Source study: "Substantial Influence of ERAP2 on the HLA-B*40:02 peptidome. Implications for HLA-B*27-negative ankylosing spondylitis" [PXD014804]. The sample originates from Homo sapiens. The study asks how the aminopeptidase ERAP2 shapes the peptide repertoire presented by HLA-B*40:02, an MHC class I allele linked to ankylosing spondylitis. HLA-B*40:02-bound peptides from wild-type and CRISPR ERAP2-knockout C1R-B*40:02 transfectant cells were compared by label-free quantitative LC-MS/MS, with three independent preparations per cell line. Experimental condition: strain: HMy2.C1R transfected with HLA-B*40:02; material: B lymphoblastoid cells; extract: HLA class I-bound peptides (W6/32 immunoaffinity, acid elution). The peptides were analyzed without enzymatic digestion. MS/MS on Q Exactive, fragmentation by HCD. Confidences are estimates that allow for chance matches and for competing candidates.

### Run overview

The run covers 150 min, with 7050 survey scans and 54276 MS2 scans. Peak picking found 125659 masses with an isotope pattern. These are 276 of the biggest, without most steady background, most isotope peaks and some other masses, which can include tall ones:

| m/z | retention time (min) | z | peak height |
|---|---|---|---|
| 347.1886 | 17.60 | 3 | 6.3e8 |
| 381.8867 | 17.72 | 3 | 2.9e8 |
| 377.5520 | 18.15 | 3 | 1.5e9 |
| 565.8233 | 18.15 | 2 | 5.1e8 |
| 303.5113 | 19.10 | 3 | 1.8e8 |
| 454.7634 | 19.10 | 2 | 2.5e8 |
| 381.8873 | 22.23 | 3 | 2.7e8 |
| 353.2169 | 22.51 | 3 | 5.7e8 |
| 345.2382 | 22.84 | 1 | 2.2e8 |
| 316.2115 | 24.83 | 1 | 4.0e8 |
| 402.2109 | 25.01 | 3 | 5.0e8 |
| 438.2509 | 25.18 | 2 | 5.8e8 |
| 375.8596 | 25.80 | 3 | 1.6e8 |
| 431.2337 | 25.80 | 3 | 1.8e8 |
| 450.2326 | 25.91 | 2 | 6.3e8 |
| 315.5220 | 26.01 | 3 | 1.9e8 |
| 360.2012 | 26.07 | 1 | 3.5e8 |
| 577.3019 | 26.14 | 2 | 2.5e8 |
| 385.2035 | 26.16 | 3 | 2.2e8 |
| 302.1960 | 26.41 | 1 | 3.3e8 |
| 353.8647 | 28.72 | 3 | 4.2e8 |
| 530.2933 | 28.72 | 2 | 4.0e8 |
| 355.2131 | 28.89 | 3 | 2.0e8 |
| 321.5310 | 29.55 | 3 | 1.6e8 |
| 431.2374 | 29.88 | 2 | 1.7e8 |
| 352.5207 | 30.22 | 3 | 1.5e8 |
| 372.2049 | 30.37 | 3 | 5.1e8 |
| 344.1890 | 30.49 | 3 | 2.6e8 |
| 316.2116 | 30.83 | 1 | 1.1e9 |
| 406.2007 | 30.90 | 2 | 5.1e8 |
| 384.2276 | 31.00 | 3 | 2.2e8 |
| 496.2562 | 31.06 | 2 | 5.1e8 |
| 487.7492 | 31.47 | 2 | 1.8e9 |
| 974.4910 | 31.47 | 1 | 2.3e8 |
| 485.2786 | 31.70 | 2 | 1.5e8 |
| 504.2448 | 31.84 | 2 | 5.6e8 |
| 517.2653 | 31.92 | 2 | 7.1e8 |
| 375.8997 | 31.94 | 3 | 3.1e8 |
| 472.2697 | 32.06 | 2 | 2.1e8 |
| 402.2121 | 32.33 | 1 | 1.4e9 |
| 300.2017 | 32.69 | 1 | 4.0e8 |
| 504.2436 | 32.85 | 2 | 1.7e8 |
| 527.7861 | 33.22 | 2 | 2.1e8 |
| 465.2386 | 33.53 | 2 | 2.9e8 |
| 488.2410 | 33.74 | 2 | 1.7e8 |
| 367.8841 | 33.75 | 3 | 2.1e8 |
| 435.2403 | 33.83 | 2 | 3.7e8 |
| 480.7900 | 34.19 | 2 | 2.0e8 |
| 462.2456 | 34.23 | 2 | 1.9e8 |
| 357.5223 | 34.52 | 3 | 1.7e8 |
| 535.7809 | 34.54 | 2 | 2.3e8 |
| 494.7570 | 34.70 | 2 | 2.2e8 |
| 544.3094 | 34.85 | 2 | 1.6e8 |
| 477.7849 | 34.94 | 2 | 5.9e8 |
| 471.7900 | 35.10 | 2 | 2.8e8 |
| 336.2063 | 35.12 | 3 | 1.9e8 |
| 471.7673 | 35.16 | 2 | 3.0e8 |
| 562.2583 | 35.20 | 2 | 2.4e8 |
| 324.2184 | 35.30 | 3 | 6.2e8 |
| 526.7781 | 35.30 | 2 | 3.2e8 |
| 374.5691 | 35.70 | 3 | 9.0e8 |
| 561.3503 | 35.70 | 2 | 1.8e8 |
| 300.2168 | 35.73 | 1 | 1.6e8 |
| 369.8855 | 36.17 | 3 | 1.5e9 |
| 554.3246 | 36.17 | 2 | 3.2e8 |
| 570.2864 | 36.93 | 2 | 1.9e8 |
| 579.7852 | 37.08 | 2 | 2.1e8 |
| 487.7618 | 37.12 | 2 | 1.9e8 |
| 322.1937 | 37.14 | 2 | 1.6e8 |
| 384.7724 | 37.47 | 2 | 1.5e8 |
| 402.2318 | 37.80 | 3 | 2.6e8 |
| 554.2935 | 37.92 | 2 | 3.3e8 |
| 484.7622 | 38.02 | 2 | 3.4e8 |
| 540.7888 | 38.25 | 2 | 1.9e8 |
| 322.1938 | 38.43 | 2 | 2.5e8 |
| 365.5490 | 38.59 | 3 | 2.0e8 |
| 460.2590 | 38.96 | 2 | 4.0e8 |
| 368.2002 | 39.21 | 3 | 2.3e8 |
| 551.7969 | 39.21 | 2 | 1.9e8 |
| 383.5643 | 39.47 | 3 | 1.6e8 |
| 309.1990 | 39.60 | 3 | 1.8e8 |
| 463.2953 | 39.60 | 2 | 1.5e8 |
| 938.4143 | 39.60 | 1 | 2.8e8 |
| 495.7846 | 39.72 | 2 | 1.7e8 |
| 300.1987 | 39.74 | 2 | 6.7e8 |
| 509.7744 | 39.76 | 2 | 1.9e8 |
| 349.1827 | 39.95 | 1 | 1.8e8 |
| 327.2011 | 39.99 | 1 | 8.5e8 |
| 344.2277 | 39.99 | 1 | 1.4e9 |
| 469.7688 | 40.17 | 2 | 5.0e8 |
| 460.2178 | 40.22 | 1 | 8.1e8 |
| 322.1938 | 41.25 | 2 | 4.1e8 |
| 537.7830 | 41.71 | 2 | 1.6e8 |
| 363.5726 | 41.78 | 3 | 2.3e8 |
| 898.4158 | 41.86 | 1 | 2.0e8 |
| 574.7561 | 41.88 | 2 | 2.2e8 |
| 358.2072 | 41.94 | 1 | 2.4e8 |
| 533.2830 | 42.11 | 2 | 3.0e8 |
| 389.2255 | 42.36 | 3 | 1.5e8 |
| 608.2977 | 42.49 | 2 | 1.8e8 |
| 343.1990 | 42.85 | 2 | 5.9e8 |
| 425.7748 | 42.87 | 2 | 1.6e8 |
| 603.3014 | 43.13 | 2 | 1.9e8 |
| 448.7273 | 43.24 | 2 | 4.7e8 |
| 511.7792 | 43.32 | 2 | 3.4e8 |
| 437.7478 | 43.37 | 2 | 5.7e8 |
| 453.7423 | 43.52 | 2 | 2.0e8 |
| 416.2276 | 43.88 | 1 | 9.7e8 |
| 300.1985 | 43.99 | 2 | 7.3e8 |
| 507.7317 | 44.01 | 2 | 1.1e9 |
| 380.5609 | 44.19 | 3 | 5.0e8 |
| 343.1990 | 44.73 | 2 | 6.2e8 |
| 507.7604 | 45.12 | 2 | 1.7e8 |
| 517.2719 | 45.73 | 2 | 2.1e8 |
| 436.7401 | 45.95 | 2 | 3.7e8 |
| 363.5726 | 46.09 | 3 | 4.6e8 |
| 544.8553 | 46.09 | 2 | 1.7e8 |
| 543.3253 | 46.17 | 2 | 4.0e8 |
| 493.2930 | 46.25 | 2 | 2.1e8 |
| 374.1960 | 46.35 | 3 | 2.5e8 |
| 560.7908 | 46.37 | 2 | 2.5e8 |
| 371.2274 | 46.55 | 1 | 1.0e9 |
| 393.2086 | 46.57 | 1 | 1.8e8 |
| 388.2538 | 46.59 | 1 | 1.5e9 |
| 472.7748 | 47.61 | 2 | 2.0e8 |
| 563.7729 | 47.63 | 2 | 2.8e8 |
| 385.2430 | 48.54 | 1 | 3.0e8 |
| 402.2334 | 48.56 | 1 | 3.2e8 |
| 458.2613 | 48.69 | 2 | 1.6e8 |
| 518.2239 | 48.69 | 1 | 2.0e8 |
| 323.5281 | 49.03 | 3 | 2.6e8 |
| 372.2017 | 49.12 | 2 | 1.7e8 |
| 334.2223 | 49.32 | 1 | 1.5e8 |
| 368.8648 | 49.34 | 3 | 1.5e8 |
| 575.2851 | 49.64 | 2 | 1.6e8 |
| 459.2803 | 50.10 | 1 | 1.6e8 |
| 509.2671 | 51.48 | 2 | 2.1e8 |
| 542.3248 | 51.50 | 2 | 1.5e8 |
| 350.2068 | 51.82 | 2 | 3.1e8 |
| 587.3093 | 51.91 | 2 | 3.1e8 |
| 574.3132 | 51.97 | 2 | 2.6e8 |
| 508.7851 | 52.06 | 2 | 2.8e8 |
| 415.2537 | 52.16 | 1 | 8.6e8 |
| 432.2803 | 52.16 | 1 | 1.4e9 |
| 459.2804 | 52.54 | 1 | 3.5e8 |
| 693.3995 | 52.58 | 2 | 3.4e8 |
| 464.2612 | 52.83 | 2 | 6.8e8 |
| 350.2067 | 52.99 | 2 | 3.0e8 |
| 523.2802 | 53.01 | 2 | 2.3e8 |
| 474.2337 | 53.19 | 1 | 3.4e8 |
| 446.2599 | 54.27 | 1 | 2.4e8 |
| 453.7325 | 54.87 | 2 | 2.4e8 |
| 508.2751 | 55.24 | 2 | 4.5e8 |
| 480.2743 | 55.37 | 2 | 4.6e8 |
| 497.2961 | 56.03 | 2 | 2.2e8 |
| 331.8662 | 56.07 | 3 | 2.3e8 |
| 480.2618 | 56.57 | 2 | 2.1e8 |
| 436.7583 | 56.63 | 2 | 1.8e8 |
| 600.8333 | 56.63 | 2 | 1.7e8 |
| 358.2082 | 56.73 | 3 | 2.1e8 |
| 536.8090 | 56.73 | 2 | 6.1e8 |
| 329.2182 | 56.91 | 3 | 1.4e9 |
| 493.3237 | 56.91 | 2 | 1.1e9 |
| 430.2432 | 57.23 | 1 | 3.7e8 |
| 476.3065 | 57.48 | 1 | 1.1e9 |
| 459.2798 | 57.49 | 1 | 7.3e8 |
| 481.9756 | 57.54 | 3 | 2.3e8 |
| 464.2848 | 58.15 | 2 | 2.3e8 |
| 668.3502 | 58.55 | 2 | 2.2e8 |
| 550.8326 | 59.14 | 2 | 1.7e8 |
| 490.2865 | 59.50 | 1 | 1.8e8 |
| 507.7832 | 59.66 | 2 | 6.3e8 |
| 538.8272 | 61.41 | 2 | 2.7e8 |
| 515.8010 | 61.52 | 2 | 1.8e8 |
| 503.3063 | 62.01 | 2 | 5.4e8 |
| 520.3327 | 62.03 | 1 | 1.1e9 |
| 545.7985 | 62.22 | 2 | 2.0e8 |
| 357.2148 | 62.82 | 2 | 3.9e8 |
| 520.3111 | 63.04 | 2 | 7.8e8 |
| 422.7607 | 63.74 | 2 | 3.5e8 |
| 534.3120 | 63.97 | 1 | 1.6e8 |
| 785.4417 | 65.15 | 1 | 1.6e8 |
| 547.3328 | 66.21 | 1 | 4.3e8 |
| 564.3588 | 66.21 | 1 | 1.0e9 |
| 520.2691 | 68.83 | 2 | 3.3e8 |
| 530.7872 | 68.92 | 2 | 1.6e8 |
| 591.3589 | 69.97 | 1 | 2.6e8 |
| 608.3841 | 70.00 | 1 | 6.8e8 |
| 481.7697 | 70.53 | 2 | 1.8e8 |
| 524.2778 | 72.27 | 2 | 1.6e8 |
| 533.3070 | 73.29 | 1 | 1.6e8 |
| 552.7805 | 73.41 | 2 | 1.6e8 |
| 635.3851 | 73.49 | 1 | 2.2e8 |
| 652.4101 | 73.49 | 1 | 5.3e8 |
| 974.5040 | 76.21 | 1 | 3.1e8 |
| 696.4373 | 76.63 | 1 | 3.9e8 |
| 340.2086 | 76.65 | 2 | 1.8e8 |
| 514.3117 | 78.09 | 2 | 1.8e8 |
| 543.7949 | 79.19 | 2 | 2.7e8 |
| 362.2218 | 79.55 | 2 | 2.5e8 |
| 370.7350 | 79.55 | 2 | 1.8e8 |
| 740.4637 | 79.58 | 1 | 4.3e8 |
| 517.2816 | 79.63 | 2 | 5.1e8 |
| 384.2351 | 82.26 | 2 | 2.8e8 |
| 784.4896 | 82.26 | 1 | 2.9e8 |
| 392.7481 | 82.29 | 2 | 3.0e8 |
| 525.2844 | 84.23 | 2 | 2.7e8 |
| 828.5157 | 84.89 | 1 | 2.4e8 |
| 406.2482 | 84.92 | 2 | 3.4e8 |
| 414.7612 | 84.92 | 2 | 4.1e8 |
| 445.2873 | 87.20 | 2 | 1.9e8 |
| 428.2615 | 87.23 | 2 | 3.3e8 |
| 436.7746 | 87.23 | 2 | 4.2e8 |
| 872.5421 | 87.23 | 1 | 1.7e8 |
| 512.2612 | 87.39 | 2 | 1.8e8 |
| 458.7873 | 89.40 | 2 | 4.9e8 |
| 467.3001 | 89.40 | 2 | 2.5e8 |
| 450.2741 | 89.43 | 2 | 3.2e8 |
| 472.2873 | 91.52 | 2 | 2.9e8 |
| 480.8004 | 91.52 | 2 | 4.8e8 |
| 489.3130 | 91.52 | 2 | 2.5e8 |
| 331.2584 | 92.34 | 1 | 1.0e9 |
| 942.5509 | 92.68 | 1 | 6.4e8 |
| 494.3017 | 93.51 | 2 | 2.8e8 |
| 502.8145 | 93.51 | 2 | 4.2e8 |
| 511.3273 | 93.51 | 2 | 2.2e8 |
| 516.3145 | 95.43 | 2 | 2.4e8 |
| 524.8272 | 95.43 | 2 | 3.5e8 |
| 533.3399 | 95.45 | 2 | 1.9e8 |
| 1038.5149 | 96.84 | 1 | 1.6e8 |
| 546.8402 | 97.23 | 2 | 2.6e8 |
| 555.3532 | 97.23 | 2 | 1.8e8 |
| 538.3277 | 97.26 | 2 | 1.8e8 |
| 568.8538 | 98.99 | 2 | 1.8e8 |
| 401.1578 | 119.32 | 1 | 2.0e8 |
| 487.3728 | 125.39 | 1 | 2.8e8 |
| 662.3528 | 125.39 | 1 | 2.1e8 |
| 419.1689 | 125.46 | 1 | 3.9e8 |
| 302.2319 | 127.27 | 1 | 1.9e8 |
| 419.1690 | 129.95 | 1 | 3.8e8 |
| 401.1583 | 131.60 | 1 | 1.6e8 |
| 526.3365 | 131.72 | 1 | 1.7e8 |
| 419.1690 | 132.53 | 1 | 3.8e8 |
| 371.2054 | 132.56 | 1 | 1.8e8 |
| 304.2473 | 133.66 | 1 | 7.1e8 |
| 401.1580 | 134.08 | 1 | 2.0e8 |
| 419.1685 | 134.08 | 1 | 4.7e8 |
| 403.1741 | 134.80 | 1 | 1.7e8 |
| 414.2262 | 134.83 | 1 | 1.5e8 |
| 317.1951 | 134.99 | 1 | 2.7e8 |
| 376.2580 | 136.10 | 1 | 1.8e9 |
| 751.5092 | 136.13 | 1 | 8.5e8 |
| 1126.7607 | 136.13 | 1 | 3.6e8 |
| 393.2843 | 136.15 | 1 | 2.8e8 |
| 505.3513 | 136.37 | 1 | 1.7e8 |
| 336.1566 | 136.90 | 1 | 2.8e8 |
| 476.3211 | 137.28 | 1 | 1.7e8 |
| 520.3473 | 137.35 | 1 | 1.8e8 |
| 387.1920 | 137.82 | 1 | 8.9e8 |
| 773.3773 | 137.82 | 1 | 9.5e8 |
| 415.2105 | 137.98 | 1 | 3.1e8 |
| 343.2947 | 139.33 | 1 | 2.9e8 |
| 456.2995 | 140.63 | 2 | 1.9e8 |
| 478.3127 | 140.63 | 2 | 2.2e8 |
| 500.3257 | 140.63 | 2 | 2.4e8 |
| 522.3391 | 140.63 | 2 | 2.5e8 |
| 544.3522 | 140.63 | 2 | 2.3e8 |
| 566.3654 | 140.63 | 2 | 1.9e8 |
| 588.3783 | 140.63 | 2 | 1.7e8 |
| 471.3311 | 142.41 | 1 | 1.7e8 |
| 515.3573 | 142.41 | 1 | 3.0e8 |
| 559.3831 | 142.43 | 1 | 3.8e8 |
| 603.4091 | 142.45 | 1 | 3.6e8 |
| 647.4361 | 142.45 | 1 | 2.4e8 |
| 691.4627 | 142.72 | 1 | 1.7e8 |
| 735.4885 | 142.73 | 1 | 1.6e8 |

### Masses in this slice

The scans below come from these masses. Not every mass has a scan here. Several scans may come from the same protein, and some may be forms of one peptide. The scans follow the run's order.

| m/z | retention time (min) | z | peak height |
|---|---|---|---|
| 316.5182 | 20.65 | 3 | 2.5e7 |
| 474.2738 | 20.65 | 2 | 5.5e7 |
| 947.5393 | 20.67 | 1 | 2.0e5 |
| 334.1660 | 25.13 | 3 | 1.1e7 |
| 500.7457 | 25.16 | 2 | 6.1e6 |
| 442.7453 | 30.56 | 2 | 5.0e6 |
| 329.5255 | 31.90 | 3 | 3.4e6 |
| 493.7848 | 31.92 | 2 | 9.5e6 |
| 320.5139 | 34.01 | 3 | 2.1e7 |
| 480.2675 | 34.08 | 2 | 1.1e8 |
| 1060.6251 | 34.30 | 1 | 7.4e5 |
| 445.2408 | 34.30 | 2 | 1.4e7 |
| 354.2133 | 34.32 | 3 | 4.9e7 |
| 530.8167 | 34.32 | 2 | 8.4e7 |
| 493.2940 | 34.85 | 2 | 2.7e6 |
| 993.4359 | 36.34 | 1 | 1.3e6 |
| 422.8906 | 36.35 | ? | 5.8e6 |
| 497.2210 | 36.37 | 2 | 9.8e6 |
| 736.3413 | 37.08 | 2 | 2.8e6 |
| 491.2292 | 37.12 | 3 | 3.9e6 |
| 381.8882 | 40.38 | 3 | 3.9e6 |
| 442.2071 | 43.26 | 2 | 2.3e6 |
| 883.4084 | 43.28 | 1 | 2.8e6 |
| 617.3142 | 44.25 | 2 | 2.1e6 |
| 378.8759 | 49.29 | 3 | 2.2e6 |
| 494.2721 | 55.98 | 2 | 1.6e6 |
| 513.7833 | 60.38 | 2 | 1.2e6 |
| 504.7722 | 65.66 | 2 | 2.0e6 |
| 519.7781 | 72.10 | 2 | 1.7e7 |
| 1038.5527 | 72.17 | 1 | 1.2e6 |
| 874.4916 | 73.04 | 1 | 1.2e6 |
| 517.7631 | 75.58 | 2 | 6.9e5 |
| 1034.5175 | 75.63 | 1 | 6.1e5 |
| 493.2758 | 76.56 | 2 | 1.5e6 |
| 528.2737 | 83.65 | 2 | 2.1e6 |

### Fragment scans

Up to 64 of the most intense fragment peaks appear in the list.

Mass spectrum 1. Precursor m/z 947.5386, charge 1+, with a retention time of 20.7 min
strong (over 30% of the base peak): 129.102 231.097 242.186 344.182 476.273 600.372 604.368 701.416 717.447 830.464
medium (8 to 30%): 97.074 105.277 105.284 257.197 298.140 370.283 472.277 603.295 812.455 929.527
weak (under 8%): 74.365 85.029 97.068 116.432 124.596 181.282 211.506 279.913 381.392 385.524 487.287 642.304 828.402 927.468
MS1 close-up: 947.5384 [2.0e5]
Candidates, best first:
#1 TEIKKTEV (0.99)
Source protein: RuvB-like 1 (RUVBL1, Q9Y265)
Peaks accounted for: 476.273 -> y4, 604.368 -> y5, 717.447 -> y6, 231.097 -> b2, 344.182 -> b3, 472.277 -> b4, 600.372 -> b5, 701.416 -> b6, 830.464 -> b7, 812.455 -> b7-H2O, 929.527 -> p-H2O, 242.186 -> internal IK, 257.197 -> internal KK, 370.283 -> internal IKK, 487.287 -> internal KKTE

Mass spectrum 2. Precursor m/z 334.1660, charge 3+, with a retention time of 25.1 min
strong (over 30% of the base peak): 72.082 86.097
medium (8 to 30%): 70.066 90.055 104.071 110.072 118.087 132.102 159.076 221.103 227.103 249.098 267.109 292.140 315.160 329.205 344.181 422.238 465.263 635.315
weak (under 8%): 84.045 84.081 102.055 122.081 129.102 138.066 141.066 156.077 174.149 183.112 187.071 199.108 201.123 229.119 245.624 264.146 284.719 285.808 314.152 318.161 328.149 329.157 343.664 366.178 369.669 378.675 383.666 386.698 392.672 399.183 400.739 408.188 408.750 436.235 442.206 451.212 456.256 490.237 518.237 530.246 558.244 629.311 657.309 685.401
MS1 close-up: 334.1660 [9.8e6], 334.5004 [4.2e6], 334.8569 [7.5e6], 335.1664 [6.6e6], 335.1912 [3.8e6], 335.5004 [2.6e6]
Candidates, best first:
#1 VEHPGHPEV (0.99)
Source protein: Protein SON (SON, P18583)
Peaks accounted for: 118.087 -> y1, 344.181 -> y3, 635.315 -> y6, 318.161 -> y6^2, 451.212 -> y8^2, 229.119 -> b2, 366.178 -> b3, 657.309 -> b6, 329.157 -> b6^2, 442.206 -> b8^2, 201.123 -> a2, 292.140 -> internal HPG, 518.237 -> internal PGHPE, 70.066 -> P immonium, 72.082 -> V immonium, 84.045 -> E-H2O immonium, 102.055 -> E immonium, 110.072 -> H immonium

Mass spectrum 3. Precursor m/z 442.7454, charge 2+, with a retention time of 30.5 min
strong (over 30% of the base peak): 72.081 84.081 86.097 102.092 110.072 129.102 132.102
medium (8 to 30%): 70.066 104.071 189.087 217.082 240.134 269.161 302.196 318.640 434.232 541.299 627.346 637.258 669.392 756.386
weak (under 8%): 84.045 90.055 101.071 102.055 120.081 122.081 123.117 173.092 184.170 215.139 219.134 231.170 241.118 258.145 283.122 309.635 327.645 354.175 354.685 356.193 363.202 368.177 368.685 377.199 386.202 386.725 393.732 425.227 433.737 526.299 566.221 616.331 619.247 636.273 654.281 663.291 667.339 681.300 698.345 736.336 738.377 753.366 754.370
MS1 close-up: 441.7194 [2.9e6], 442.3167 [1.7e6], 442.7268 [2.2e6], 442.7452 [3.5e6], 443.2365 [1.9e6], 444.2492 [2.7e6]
Candidates, best first:
#1 KETGLSHL (0.99)
Source protein: Coatomer subunit gamma-1 (COPG1, Q9Y678)
Peaks accounted for: 132.102 -> y1, 269.161 -> y2, 356.193 -> y3, 526.299 -> y5, 627.346 -> y6, 756.386 -> y7, 258.145 -> b2, 616.331 -> b6, 377.199 -> b7^2, 738.377 -> y7-H2O, 240.134 -> b2-H2O, 241.118 -> b2-NH3, 368.685 -> b7-NH3^2, 433.737 -> p-H2O^2, 434.232 -> p-NH3^2, 84.045 -> E-H2O immonium, 84.081 -> K-NH3 immonium, 86.097 -> L/I immonium, 102.055 -> E immonium, 110.072 -> H immonium

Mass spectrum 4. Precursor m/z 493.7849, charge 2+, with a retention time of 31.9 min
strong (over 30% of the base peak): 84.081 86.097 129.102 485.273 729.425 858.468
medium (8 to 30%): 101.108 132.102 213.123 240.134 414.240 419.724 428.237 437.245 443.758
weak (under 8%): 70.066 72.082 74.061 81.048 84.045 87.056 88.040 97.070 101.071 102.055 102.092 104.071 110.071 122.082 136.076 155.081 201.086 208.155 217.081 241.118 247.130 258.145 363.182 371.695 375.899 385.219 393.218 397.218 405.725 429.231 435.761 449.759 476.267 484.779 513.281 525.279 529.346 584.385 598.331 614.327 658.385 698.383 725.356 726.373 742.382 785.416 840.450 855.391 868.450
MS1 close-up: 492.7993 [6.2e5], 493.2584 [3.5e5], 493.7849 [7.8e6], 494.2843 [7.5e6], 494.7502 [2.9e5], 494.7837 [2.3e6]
Candidates, best first:
#1 KEAERQLL (0.99)
Source protein: Tyrosine-protein kinase Blk (BLK, P51451)
Peaks accounted for: 132.102 -> y1, 529.346 -> y4, 658.385 -> y5, 729.425 -> y6, 858.468 -> y7, 258.145 -> b2, 614.327 -> b5, 742.382 -> b6, 371.695 -> b6^2, 428.237 -> b7^2, 840.450 -> y7-H2O, 240.134 -> b2-H2O, 241.118 -> b2-NH3, 725.356 -> b6-NH3, 363.182 -> b6-NH3^2, 419.724 -> b7-NH3^2, 101.108 -> a1, 484.779 -> p-H2O^2, 485.273 -> p-NH3^2, 201.086 -> internal EA, 84.045 -> E-H2O immonium, 84.081 -> K-NH3 immonium, 86.097 -> L/I immonium, 101.071 -> Q immonium, 102.055 -> E immonium

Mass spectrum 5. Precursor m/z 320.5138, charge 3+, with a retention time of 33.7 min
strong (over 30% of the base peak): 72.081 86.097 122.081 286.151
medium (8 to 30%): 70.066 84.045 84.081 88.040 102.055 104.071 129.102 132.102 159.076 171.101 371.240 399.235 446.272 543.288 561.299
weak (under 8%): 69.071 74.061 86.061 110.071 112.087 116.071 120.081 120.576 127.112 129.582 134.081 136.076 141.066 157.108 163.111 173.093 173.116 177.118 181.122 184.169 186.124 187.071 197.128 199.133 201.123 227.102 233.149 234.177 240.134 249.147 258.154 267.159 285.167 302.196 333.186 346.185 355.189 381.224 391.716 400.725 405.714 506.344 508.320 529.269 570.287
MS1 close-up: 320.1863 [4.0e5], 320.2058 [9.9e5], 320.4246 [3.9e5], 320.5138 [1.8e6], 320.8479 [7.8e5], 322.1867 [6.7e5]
Candidates, best first:
#1 RELDGRTL (0.95)
Source protein: Serine/arginine-rich splicing factor 3 (SRSF3, P84103)
Peaks accounted for: 132.102 -> y1, 233.149 -> y2, 446.272 -> y4, 561.299 -> y5, 286.151 -> b2, 399.235 -> b3, 186.124 -> y3-H2O^2, 543.288 -> y5-H2O, 381.224 -> b3-H2O, 355.189 -> b6-H2O^2, 405.714 -> b7-H2O^2, 258.154 -> a2, 371.240 -> a3, 74.061 -> T immonium, 84.045 -> E-H2O immonium, 86.097 -> L/I immonium, 88.040 -> D immonium, 102.055 -> E immonium, 112.087 -> R-NH3 immonium

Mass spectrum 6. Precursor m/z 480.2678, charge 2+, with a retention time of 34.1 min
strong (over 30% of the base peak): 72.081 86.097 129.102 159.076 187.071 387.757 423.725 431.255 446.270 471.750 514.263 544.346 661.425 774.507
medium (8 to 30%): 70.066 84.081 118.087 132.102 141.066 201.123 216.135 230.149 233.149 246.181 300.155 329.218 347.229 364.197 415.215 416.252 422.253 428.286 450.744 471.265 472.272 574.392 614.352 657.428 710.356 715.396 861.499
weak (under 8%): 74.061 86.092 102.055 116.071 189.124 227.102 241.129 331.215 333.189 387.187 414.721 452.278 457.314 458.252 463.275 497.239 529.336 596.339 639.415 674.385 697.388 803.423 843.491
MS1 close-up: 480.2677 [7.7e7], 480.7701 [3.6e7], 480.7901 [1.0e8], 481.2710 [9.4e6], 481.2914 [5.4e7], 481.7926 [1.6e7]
Same neutral mass as scan 5, at another charge and at about the same time. Shared peaks include that scan's y1, y2 and y4.
Candidates, best first:
#1 RELDGRTL (0.99)
Source protein: Serine/arginine-rich splicing factor 3 (SRSF3, P84103)
Peaks accounted for: 132.102 -> y1, 233.149 -> y2, 446.270 -> y4, 674.385 -> y6, 803.423 -> y7, 514.263 -> b4, 364.197 -> b6^2, 414.721 -> b7^2, 497.239 -> b4-NH3, 710.356 -> b6-NH3, 471.265 -> p-H2O^2, 471.750 -> p-NH3^2, 74.061 -> T immonium, 86.097 -> L/I immonium, 102.055 -> E immonium
Another precursor seems to contribute: GELSKVTKV, charge 2, m/z 480.79; its peaks: 118.087 -> y1, 187.071 -> b2, 246.181 -> y2, 300.155 -> b3, 347.229 -> y3, 387.187 -> b4, 574.392 -> y5, 614.352 -> b6, 661.425 -> y6, 715.396 -> b7, 774.507 -> y7, 843.491 -> b8

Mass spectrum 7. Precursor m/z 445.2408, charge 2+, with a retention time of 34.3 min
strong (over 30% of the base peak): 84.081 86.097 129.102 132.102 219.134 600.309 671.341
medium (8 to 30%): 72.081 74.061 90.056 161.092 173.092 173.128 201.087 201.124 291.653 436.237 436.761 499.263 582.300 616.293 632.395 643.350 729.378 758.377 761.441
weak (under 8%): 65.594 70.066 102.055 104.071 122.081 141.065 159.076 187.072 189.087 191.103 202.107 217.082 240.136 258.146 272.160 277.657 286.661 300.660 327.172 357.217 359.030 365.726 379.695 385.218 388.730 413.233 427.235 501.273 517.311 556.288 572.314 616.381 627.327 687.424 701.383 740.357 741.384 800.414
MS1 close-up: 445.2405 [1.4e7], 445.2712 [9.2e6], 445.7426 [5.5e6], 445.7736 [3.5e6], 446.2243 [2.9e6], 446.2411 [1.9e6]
Candidates, best first:
#1 KEDARASL (0.85)
Source protein: FYVE and coiled-coil domain-containing protein 1 (FYCO1, Q9BQS8)
Peaks accounted for: 132.102 -> y1, 219.134 -> y2, 517.311 -> y5, 258.146 -> b2, 600.309 -> b5, 300.660 -> b5^2, 671.341 -> b6, 758.377 -> b7, 379.695 -> b7^2, 201.124 -> y2-H2O, 272.160 -> y3-H2O, 240.136 -> b2-H2O, 582.300 -> b5-H2O, 291.653 -> b5-H2O^2, 327.172 -> b6-H2O^2, 740.357 -> b7-H2O, 572.314 -> a5, 643.350 -> a6, 436.237 -> p-H2O^2, 141.065 -> internal AS-H2O, 159.076 -> internal AS, 187.072 -> internal DA, 84.081 -> K-NH3 immonium, 86.097 -> L/I immonium, 102.055 -> E immonium

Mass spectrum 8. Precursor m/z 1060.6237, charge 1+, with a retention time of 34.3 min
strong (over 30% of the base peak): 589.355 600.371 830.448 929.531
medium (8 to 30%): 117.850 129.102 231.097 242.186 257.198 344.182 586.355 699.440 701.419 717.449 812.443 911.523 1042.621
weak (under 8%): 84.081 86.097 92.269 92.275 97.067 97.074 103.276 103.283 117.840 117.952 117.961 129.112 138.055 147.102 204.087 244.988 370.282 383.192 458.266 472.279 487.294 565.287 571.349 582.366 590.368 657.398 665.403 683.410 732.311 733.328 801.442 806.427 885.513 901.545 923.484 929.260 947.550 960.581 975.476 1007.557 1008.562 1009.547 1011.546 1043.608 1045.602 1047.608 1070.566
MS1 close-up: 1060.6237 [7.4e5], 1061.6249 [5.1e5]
Compared with scan 1, the neutral mass is about 113.09 Da heavier. Shared peaks include that scan's b2, b3, b4, b5 and b6. Moved by the same mass: that scan's y4 to 589.355 (y5 here), y5 to 717.449 (y6 here).
Candidates, best first:
#1 TEIKKTEVL (0.99)
Source protein: RuvB-like 1 (RUVBL1, Q9Y265)
Peaks accounted for: 589.355 -> y5, 717.449 -> y6, 231.097 -> b2, 344.182 -> b3, 472.279 -> b4, 600.371 -> b5, 701.419 -> b6, 929.531 -> b8, 571.349 -> y5-H2O, 699.440 -> y6-H2O, 582.366 -> b5-H2O, 683.410 -> b6-H2O, 812.443 -> b7-H2O, 911.523 -> b8-H2O, 1042.621 -> p-H2O, 242.186 -> internal IK, 257.198 -> internal KK, 370.282 -> internal IKK, 84.081 -> K-NH3 immonium, 86.097 -> L/I immonium

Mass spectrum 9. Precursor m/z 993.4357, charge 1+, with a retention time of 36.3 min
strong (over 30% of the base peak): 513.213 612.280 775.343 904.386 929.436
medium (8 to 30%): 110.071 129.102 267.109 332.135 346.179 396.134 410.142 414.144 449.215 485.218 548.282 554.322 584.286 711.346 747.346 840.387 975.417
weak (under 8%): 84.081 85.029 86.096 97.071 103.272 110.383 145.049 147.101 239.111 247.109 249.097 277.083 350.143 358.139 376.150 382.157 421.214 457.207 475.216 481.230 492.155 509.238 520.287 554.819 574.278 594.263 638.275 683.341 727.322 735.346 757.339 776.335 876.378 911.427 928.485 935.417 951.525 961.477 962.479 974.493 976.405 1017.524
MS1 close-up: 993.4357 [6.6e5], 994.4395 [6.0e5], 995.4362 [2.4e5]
Candidates, best first:
#1 HEM(ox)VVYEA (0.99)
Source protein: Coatomer subunit gamma-1 (COPG1, Q9Y678)
Peaks accounted for: 382.157 -> y3, 481.230 -> y4, 267.109 -> b2, 414.144 -> b3, 513.213 -> b4, 612.280 -> b5, 775.343 -> b6, 904.386 -> b7, 350.143 -> b3-CH4SO, 449.215 -> b4-CH4SO, 548.282 -> b5-CH4SO, 711.346 -> b6-CH4SO, 757.339 -> b6-H2O, 840.387 -> b7-CH4SO, 239.111 -> a2, 485.218 -> a4, 584.286 -> a5, 747.346 -> a6, 929.436 -> p-CH4SO, 975.417 -> p-H2O, 976.405 -> p-NH3, 247.109 -> internal M(ox)V, 277.083 -> internal EM(ox), 346.179 -> internal M(ox)VV, 376.150 -> internal EM(ox)V, 509.238 -> internal M(ox)VVY, 110.071 -> H immonium

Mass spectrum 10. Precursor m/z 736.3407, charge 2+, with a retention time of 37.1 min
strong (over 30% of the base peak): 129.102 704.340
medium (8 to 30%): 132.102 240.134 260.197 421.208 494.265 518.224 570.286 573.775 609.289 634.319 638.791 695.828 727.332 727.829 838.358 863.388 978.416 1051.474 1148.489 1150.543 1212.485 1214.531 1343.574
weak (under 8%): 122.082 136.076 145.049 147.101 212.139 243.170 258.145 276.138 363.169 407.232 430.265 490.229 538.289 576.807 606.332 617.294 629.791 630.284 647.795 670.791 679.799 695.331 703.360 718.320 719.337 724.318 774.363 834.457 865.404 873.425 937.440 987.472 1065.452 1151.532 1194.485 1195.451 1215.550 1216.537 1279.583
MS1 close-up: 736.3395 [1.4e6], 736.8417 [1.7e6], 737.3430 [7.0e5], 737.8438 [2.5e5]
Candidates, best first:
#1 KEYNVNDDSM(ox)KL (0.99)
Source protein: Helicase-like transcription factor (HLTF, Q14527)
Peaks accounted for: 132.102 -> y1, 260.197 -> y2, 407.232 -> y3, 494.265 -> y4, 609.289 -> y5, 724.318 -> y6, 838.358 -> y7, 937.440 -> y8, 1051.474 -> y9, 1214.531 -> y10, 1343.574 -> y11, 258.145 -> b2, 421.208 -> b3, 634.319 -> b5, 863.388 -> b7, 978.416 -> b8, 1065.452 -> b9, 1212.485 -> b10, 670.791 -> b11^2, 243.170 -> y2-NH3, 430.265 -> y4-CH4SO, 774.363 -> y7-CH4SO, 873.425 -> y8-CH4SO, 987.472 -> y9-CH4SO, 1150.543 -> y10-CH4SO, 1279.583 -> y11-CH4SO, 240.134 -> b2-H2O, 518.224 -> b4-NH3, 617.294 -> b5-NH3, 1148.489 -> b10-CH4SO, 1194.485 -> b10-H2O, 1195.451 -> b10-NH3, 704.340 -> p-CH4SO^2, 727.332 -> p-H2O^2, 727.829 -> p-NH3^2, 276.138 -> internal M(ox)K, 363.169 -> internal SM(ox)K, 136.076 -> Y immonium

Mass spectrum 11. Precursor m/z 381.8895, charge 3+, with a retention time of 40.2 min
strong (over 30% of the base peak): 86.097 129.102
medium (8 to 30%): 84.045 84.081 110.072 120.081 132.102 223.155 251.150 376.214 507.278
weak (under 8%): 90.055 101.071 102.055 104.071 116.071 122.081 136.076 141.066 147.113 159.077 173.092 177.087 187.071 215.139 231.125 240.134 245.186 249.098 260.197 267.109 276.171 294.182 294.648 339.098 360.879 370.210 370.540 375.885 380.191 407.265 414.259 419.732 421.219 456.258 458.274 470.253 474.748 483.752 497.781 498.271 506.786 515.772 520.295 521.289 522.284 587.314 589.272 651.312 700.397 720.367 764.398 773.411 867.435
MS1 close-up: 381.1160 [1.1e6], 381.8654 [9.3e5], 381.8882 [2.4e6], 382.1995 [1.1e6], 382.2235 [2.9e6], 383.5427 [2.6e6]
Candidates, best first:
#1 QETKHIFKI (0.75)
Source protein: Ribonuclease P protein subunit p29 (POP4, O95707), if the peptide is right
Peaks accounted for: 132.102 -> y1, 260.197 -> y2, 407.265 -> y3, 506.786 -> b8^2, 720.367 -> b6-NH3, 867.435 -> b7-NH3, 497.781 -> b8-H2O^2, 498.271 -> b8-NH3^2, 101.071 -> a1, 375.885 -> p-H2O^3, 376.214 -> p-NH3^3, 223.155 -> internal HI-CO, 251.150 -> internal HI, 276.171 -> internal FK, 84.045 -> E-H2O immonium, 84.081 -> K-NH3 immonium, 86.097 -> L/I immonium, 102.055 -> E immonium, 110.072 -> H immonium, 120.081 -> F immonium

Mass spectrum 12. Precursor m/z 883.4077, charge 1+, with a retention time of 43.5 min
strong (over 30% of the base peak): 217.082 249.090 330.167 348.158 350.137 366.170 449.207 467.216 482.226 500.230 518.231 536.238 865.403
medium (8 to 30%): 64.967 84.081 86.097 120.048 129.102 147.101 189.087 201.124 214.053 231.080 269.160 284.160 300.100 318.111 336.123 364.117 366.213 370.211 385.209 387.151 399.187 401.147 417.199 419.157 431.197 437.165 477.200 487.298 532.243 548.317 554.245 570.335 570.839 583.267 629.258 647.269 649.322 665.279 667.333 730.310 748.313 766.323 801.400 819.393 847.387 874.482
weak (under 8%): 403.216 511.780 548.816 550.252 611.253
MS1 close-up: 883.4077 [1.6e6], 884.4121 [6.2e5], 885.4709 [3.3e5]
Candidates, best first:
#1 SELSTM(ox)TV (0.99)
Source protein: Protein SON (SON, P18583)
Peaks accounted for: 366.170 -> y3, 467.216 -> y4, 554.245 -> y5, 667.333 -> y6, 217.082 -> b2, 330.167 -> b3, 417.199 -> b4, 665.279 -> b6, 766.323 -> b7, 201.124 -> y2-H2O, 348.158 -> y3-H2O, 403.216 -> y4-CH4SO, 449.207 -> y4-H2O, 536.238 -> y5-H2O, 649.322 -> y6-H2O, 399.187 -> b4-H2O, 500.230 -> b5-H2O, 647.269 -> b6-H2O, 748.313 -> b7-H2O, 189.087 -> a2, 865.403 -> p-H2O, 231.080 -> internal TM(ox)-H2O, 249.090 -> internal TM(ox), 318.111 -> internal STM(ox)-H2O, 336.123 -> internal STM(ox), 350.137 -> internal TM(ox)T, 86.097 -> L/I immonium

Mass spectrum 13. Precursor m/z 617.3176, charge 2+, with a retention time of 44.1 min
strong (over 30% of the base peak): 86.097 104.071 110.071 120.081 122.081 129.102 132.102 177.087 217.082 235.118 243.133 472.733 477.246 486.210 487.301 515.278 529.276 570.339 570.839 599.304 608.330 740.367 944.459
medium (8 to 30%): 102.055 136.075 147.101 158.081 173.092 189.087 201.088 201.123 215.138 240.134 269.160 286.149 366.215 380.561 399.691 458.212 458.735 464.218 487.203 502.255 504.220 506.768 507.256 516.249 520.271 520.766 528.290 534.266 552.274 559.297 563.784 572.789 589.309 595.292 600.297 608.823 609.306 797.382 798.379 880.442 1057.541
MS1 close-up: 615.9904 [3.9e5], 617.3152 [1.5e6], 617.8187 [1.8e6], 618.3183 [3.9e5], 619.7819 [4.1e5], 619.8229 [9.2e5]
Candidates, best first:
#1 REKNPDGFLSA (0.99)
Source protein: Protein GPR108 (GPR108, Q9NPR9)
Peaks accounted for: 177.087 -> y2, 286.149 -> b2, 528.290 -> b4, 740.367 -> b6, 797.382 -> b7, 944.459 -> b8, 472.733 -> b8^2, 1057.541 -> b9, 529.276 -> b9^2, 572.789 -> b10^2, 464.218 -> b8-NH3^2, 520.271 -> b9-H2O^2, 520.766 -> b9-NH3^2, 563.784 -> b10-H2O^2, 86.097 -> L/I immonium, 102.055 -> E immonium, 120.081 -> F immonium

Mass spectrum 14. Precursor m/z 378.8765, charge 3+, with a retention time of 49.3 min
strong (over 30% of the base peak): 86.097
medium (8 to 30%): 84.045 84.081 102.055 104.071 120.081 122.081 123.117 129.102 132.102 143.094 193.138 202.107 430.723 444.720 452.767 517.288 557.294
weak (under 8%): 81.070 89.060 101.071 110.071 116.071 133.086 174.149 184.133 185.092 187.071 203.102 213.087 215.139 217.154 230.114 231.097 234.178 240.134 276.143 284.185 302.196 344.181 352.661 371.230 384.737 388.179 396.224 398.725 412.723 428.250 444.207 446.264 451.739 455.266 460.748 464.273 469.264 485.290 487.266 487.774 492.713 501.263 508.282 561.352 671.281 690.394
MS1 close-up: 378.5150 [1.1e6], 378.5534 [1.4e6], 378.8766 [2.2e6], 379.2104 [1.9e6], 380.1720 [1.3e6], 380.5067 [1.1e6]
Candidates, best first:
#1 TELRYKPDL (0.99)
Source protein: Protein SON (SON, P18583)
Peaks accounted for: 132.102 -> y1, 452.767 -> y7^2, 517.288 -> y8^2, 231.097 -> b2, 344.181 -> b3, 396.224 -> b6^2, 508.282 -> y8-H2O^2, 213.087 -> b2-H2O, 203.102 -> a2, 561.352 -> internal LRYK, 84.045 -> E-H2O immonium, 84.081 -> K-NH3 immonium, 86.097 -> L/I immonium, 102.055 -> E immonium

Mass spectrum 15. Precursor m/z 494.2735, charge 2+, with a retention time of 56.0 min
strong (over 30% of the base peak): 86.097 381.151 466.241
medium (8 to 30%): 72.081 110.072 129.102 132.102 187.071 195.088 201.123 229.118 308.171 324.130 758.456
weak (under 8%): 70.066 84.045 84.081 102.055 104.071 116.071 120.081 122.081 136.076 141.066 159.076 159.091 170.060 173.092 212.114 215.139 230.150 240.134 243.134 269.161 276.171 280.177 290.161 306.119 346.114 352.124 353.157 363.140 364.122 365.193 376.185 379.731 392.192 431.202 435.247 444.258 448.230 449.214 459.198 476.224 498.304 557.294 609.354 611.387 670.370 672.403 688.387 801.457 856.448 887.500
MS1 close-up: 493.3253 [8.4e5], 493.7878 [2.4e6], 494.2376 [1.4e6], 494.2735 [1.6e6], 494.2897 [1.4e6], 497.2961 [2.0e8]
Candidates, best first: not identified

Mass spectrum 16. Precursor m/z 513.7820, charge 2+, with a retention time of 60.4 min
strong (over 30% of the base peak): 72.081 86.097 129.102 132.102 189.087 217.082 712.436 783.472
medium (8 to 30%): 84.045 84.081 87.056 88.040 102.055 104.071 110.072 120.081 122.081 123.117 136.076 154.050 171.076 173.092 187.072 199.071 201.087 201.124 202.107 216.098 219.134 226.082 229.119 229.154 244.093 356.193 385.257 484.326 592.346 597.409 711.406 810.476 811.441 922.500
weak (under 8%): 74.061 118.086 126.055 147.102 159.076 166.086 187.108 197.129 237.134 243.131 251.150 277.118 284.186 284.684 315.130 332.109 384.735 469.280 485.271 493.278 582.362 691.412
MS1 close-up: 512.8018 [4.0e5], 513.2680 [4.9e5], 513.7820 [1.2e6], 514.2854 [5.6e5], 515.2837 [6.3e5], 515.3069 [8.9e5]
Candidates, best first:
#1 NEADLVRPL (0.99)
Source protein: Protein SON (SON, P18583)
Peaks accounted for: 132.102 -> y1, 229.154 -> y2, 385.257 -> y3, 484.326 -> y4, 597.409 -> y5, 712.436 -> y6, 783.472 -> y7, 244.093 -> b2, 315.130 -> b3, 226.082 -> b2-H2O, 87.056 -> a1, 216.098 -> a2, 159.076 -> internal AD-CO, 173.092 -> internal EA-CO, 187.072 -> internal AD, 201.087 -> internal EA, 201.124 -> internal DL-CO, 229.119 -> internal DL, 72.081 -> V immonium, 84.045 -> E-H2O immonium, 86.097 -> L/I immonium, 88.040 -> D immonium, 102.055 -> E immonium

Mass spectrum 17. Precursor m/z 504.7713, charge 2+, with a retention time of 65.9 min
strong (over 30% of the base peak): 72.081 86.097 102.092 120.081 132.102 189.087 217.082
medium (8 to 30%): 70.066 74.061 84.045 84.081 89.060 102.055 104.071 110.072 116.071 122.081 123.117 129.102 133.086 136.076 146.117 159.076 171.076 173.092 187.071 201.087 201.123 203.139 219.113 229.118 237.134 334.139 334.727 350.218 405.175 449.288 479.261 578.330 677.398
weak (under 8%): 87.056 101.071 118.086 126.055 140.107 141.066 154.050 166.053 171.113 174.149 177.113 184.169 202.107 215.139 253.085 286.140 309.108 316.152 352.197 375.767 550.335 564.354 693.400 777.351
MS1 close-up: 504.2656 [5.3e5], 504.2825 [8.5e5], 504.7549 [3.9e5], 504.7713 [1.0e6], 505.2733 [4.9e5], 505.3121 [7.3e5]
Candidates, best first:
#1 SEVEVIHVP (0.99)
Source protein: Dipeptidyl peptidase 9 (DPP9, Q86TI2)
Peaks accounted for: 116.071 -> y1, 215.139 -> y2, 352.197 -> y3, 564.354 -> y5, 693.400 -> y6, 217.082 -> b2, 316.152 -> b3, 189.087 -> a2, 350.218 -> internal VIH, 449.288 -> internal VIHV, 479.261 -> internal EVIH, 70.066 -> P immonium, 72.081 -> V immonium, 84.045 -> E-H2O immonium, 86.097 -> L/I immonium, 102.055 -> E immonium, 110.072 -> H immonium

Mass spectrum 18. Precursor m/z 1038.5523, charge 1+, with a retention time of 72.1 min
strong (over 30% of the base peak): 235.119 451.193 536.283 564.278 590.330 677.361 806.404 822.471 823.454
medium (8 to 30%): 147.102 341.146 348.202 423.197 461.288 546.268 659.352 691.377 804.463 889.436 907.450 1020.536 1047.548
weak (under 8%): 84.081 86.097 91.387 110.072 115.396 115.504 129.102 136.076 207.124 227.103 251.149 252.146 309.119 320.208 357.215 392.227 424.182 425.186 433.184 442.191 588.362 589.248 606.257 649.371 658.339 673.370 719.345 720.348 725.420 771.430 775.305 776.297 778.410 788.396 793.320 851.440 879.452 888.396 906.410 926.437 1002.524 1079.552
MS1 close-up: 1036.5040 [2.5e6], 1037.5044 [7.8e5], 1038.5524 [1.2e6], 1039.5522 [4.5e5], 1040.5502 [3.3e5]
Candidates, best first:
#1 SEPHILETL (0.90)
Source protein: Protein SON (SON, P18583)
Peaks accounted for: 588.362 -> y5, 725.420 -> y6, 822.471 -> y7, 451.193 -> b4, 564.278 -> b5, 677.361 -> b6, 806.404 -> b7, 907.450 -> b8, 804.463 -> y7-H2O, 433.184 -> b4-H2O, 546.268 -> b5-H2O, 659.352 -> b6-H2O, 788.396 -> b7-H2O, 889.436 -> b8-H2O, 423.197 -> a4, 536.283 -> a5, 649.371 -> a6, 778.410 -> a7, 879.452 -> a8, 1020.536 -> p-H2O, 207.124 -> internal PH-CO, 227.103 -> internal EP, 235.119 -> internal PH, 251.149 -> internal HI, 348.202 -> internal PHI, 461.288 -> internal PHIL, 590.330 -> internal PHILE, 691.377 -> internal PHILET, 86.097 -> L/I immonium, 110.072 -> H immonium

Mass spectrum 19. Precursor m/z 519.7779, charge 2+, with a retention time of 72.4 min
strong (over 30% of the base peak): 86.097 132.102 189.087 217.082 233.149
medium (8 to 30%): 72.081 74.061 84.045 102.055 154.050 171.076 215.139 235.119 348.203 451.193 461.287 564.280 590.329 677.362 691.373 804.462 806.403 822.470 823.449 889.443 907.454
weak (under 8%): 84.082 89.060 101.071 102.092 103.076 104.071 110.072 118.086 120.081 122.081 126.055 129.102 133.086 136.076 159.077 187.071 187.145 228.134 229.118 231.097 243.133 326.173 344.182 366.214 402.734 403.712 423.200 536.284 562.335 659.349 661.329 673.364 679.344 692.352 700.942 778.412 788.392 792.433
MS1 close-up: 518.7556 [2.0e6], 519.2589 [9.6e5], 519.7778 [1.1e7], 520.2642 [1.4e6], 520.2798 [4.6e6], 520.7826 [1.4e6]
Same neutral mass as scan 18, in a different charge state and at about the same time. Shared peaks include that scan's b4, b5, b6, b7, b8 and y7.
Candidates, best first:
#1 SEPHILETL (0.99)
Source protein: Protein SON (SON, P18583)
Peaks accounted for: 132.102 -> y1, 233.149 -> y2, 822.470 -> y7, 217.082 -> b2, 451.193 -> b4, 564.280 -> b5, 677.362 -> b6, 806.403 -> b7, 907.454 -> b8, 215.139 -> y2-H2O, 344.182 -> y3-H2O, 804.462 -> y7-H2O, 402.734 -> y7-H2O^2, 659.349 -> b6-H2O, 788.392 -> b7-H2O, 889.443 -> b8-H2O, 189.087 -> a2, 423.200 -> a4, 536.284 -> a5, 778.412 -> a7, 231.097 -> internal ET, 235.119 -> internal PH, 243.133 -> internal LE, 348.203 -> internal PHI, 461.287 -> internal PHIL, 590.329 -> internal PHILE, 691.373 -> internal PHILET, 74.061 -> T immonium, 84.045 -> E-H2O immonium, 86.097 -> L/I immonium, 102.055 -> E immonium, 110.072 -> H immonium

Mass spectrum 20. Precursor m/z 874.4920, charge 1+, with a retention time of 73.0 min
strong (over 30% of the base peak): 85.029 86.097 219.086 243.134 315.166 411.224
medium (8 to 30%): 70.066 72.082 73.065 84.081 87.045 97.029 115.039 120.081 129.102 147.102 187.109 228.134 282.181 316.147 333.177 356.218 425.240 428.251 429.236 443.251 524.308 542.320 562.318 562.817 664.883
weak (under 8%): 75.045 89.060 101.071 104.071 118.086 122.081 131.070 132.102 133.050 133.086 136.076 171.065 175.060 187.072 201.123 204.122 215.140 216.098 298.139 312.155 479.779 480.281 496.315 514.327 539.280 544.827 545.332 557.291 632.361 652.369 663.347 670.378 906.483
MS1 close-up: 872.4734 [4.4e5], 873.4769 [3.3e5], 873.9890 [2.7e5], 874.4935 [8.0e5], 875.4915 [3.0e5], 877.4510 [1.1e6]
Candidates, best first:
#1 LEISVQSV (0.99)
Source protein: Protein SON (SON, P18583)
Peaks accounted for: 118.086 -> y1, 333.177 -> y3, 632.361 -> y6, 243.134 -> b2, 356.218 -> b3, 443.251 -> b4, 542.320 -> b5, 670.378 -> b6, 187.109 -> y2-H2O, 315.166 -> y3-H2O, 425.240 -> b4-H2O, 524.308 -> b5-H2O, 652.369 -> b6-H2O, 215.140 -> a2, 514.327 -> a5, 428.251 -> internal ISVQ, 429.236 -> internal EISV, 72.082 -> V immonium, 86.097 -> L/I immonium, 101.071 -> Q immonium

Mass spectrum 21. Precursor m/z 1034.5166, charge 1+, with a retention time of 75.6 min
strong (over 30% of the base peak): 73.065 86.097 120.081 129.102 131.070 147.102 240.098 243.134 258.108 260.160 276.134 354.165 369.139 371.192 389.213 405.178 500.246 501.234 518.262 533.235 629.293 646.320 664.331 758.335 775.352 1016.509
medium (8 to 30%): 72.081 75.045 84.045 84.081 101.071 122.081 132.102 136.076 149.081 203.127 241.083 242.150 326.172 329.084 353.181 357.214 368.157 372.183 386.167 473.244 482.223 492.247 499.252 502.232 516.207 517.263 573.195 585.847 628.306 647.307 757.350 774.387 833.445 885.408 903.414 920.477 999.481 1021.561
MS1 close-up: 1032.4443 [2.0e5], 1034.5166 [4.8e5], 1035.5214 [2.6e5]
Candidates, best first:
#1 QEIFQEQL (0.99)
Source protein: Coatomer subunit gamma-1 (COPG1, Q9Y678)
Peaks accounted for: 132.102 -> y1, 260.160 -> y2, 517.263 -> y4, 664.331 -> y5, 258.108 -> b2, 371.192 -> b3, 518.262 -> b4, 646.320 -> b5, 903.414 -> b7, 242.150 -> y2-H2O, 499.252 -> y4-H2O, 647.307 -> y5-NH3, 500.246 -> b4-H2O, 501.234 -> b4-NH3, 628.306 -> b5-H2O, 629.293 -> b5-NH3, 757.350 -> b6-H2O, 758.335 -> b6-NH3, 885.408 -> b7-H2O, 101.071 -> a1, 1016.509 -> p-H2O, 243.134 -> internal EI, 276.134 -> internal FQ, 368.157 -> internal QEQ-H2O, 386.167 -> internal QEQ, 405.178 -> internal FQE, 533.235 -> internal FQEQ, 84.045 -> E-H2O immonium, 86.097 -> L/I immonium, 120.081 -> F immonium

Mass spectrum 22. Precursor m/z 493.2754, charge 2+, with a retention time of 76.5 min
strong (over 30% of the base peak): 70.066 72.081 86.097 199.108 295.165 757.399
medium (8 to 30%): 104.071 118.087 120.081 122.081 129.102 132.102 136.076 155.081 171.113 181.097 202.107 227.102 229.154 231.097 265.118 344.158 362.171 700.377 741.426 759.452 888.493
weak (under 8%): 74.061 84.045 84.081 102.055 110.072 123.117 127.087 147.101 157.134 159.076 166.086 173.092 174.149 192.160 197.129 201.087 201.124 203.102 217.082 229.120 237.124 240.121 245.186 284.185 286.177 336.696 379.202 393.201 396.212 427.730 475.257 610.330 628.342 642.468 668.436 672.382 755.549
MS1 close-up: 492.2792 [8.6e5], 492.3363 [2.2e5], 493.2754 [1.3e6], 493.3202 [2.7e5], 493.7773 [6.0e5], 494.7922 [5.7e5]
Candidates, best first:
#1 PEFRGLGPL (0.99)
Source protein: Coatomer subunit gamma-1 (COPG1, Q9Y678)
Peaks accounted for: 132.102 -> y1, 229.154 -> y2, 286.177 -> y3, 759.452 -> y7, 888.493 -> y8, 227.102 -> b2, 700.377 -> b6, 757.399 -> b7, 379.202 -> b7^2, 427.730 -> b8^2, 199.108 -> a2, 672.382 -> a6, 127.087 -> internal GP-CO, 155.081 -> internal GP, 171.113 -> internal GL, 70.066 -> P immonium, 84.045 -> E-H2O immonium, 86.097 -> L/I immonium, 102.055 -> E immonium, 120.081 -> F immonium

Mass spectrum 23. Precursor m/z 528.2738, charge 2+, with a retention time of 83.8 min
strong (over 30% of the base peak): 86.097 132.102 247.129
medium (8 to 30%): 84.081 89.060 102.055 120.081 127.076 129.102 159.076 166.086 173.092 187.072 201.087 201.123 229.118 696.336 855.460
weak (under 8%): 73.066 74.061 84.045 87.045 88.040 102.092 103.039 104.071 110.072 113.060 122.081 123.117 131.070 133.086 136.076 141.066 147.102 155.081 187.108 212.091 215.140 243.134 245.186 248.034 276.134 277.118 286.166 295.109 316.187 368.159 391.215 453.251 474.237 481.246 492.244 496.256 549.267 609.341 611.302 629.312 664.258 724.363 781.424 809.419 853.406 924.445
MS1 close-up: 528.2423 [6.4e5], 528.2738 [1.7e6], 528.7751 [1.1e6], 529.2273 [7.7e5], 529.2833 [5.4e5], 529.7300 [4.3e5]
Candidates, best first:
#1 AEKYGFIDL (0.99)
Source protein: Dipeptidyl peptidase 9 (DPP9, Q86TI2)
Peaks accounted for: 132.102 -> y1, 247.129 -> y2, 855.460 -> y7, 201.087 -> b2, 492.244 -> b4, 549.267 -> b5, 696.336 -> b6, 809.419 -> b7, 924.445 -> b8, 229.118 -> y2-H2O, 474.237 -> b4-H2O, 173.092 -> a2, 781.424 -> a7, 368.159 -> internal YGF, 481.246 -> internal YGFI, 496.256 -> internal KYGF, 84.045 -> E-H2O immonium, 84.081 -> K-NH3 immonium, 86.097 -> L/I immonium, 88.040 -> D immonium, 102.055 -> E immonium, 120.081 -> F immonium, 136.076 -> Y immonium

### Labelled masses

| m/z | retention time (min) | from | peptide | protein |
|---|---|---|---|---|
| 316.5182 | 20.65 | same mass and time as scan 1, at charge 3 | TEIKKTEV | RUVBL1 |
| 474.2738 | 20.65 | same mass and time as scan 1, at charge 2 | TEIKKTEV | RUVBL1 |
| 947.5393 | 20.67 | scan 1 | TEIKKTEV | RUVBL1 |
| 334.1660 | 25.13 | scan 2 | VEHPGHPEV | SON |
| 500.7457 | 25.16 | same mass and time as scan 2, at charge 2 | VEHPGHPEV | SON |
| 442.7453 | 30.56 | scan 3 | KETGLSHL | COPG1 |
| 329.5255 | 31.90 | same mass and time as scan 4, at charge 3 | KEAERQLL | BLK |
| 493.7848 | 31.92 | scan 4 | KEAERQLL | BLK |
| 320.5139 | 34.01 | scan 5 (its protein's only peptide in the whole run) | RELDGRTL | SRSF3 (rests on one peptide) |
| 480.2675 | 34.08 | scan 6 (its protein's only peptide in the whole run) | RELDGRTL | SRSF3 (rests on one peptide) |
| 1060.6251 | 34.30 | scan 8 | TEIKKTEVL | RUVBL1 |
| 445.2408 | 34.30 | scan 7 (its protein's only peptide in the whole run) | KEDARASL | FYCO1 (rests on one peptide) |
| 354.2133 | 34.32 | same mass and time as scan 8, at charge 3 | TEIKKTEVL | RUVBL1 |
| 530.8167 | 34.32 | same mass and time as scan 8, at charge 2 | TEIKKTEVL | RUVBL1 |
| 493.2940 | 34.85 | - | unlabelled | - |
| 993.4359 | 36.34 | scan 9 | HEM(ox)VVYEA | COPG1 |
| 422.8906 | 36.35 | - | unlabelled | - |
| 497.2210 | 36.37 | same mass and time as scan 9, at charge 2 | HEM(ox)VVYEA | COPG1 |
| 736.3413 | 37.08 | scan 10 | KEYNVNDDSM(ox)KL | HLTF |
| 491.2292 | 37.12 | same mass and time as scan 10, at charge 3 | KEYNVNDDSM(ox)KL | HLTF |
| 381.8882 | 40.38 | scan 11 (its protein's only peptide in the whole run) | QETKHIFKI (uncertain) | POP4, if the peptide is right (rests on one peptide) |
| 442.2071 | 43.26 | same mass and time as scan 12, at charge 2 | SELSTM(ox)TV | SON |
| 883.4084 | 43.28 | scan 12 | SELSTM(ox)TV | SON |
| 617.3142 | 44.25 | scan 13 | REKNPDGFLSA | GPR108 |
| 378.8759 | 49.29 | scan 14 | TELRYKPDL | SON |
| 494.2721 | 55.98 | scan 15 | unlabelled | - |
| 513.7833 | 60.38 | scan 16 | NEADLVRPL | SON |
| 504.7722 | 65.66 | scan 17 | SEVEVIHVP | DPP9 |
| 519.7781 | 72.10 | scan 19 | SEPHILETL | SON |
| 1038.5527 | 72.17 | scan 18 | SEPHILETL | SON |
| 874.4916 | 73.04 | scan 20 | LEISVQSV | SON |
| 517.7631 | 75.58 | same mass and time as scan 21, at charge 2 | QEIFQEQL | COPG1 |
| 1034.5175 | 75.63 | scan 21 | QEIFQEQL | COPG1 |
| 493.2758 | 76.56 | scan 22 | PEFRGLGPL | COPG1 |
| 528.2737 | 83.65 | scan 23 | AEKYGFIDL | DPP9 |

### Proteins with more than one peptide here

- Scans 1 and 8: 2 peptides of RuvB-like 1 (RUVBL1, Q9Y265). These scans cover residues 104-112 of its 456 residues.
- Scans 2, 12, 14, 16, 18, 19 and 20: 6 peptides of Protein SON (SON, P18583). These scans cover residues 75-83, 197-205, 522-530, 651-658, 662-669 and 1729-1737 of its 2426 residues.
- Scans 3, 9, 21 and 22: 4 peptides of Coatomer subunit gamma-1 (COPG1, Q9Y678). These scans cover residues 263-270, 432-439, 610-617 and 621-629 of its 874 residues.
- Scans 17 and 23: 2 peptides of Dipeptidyl peptidase 9 (DPP9, Q86TI2). These scans cover residues 283-291 and 713-721 of its 863 residues.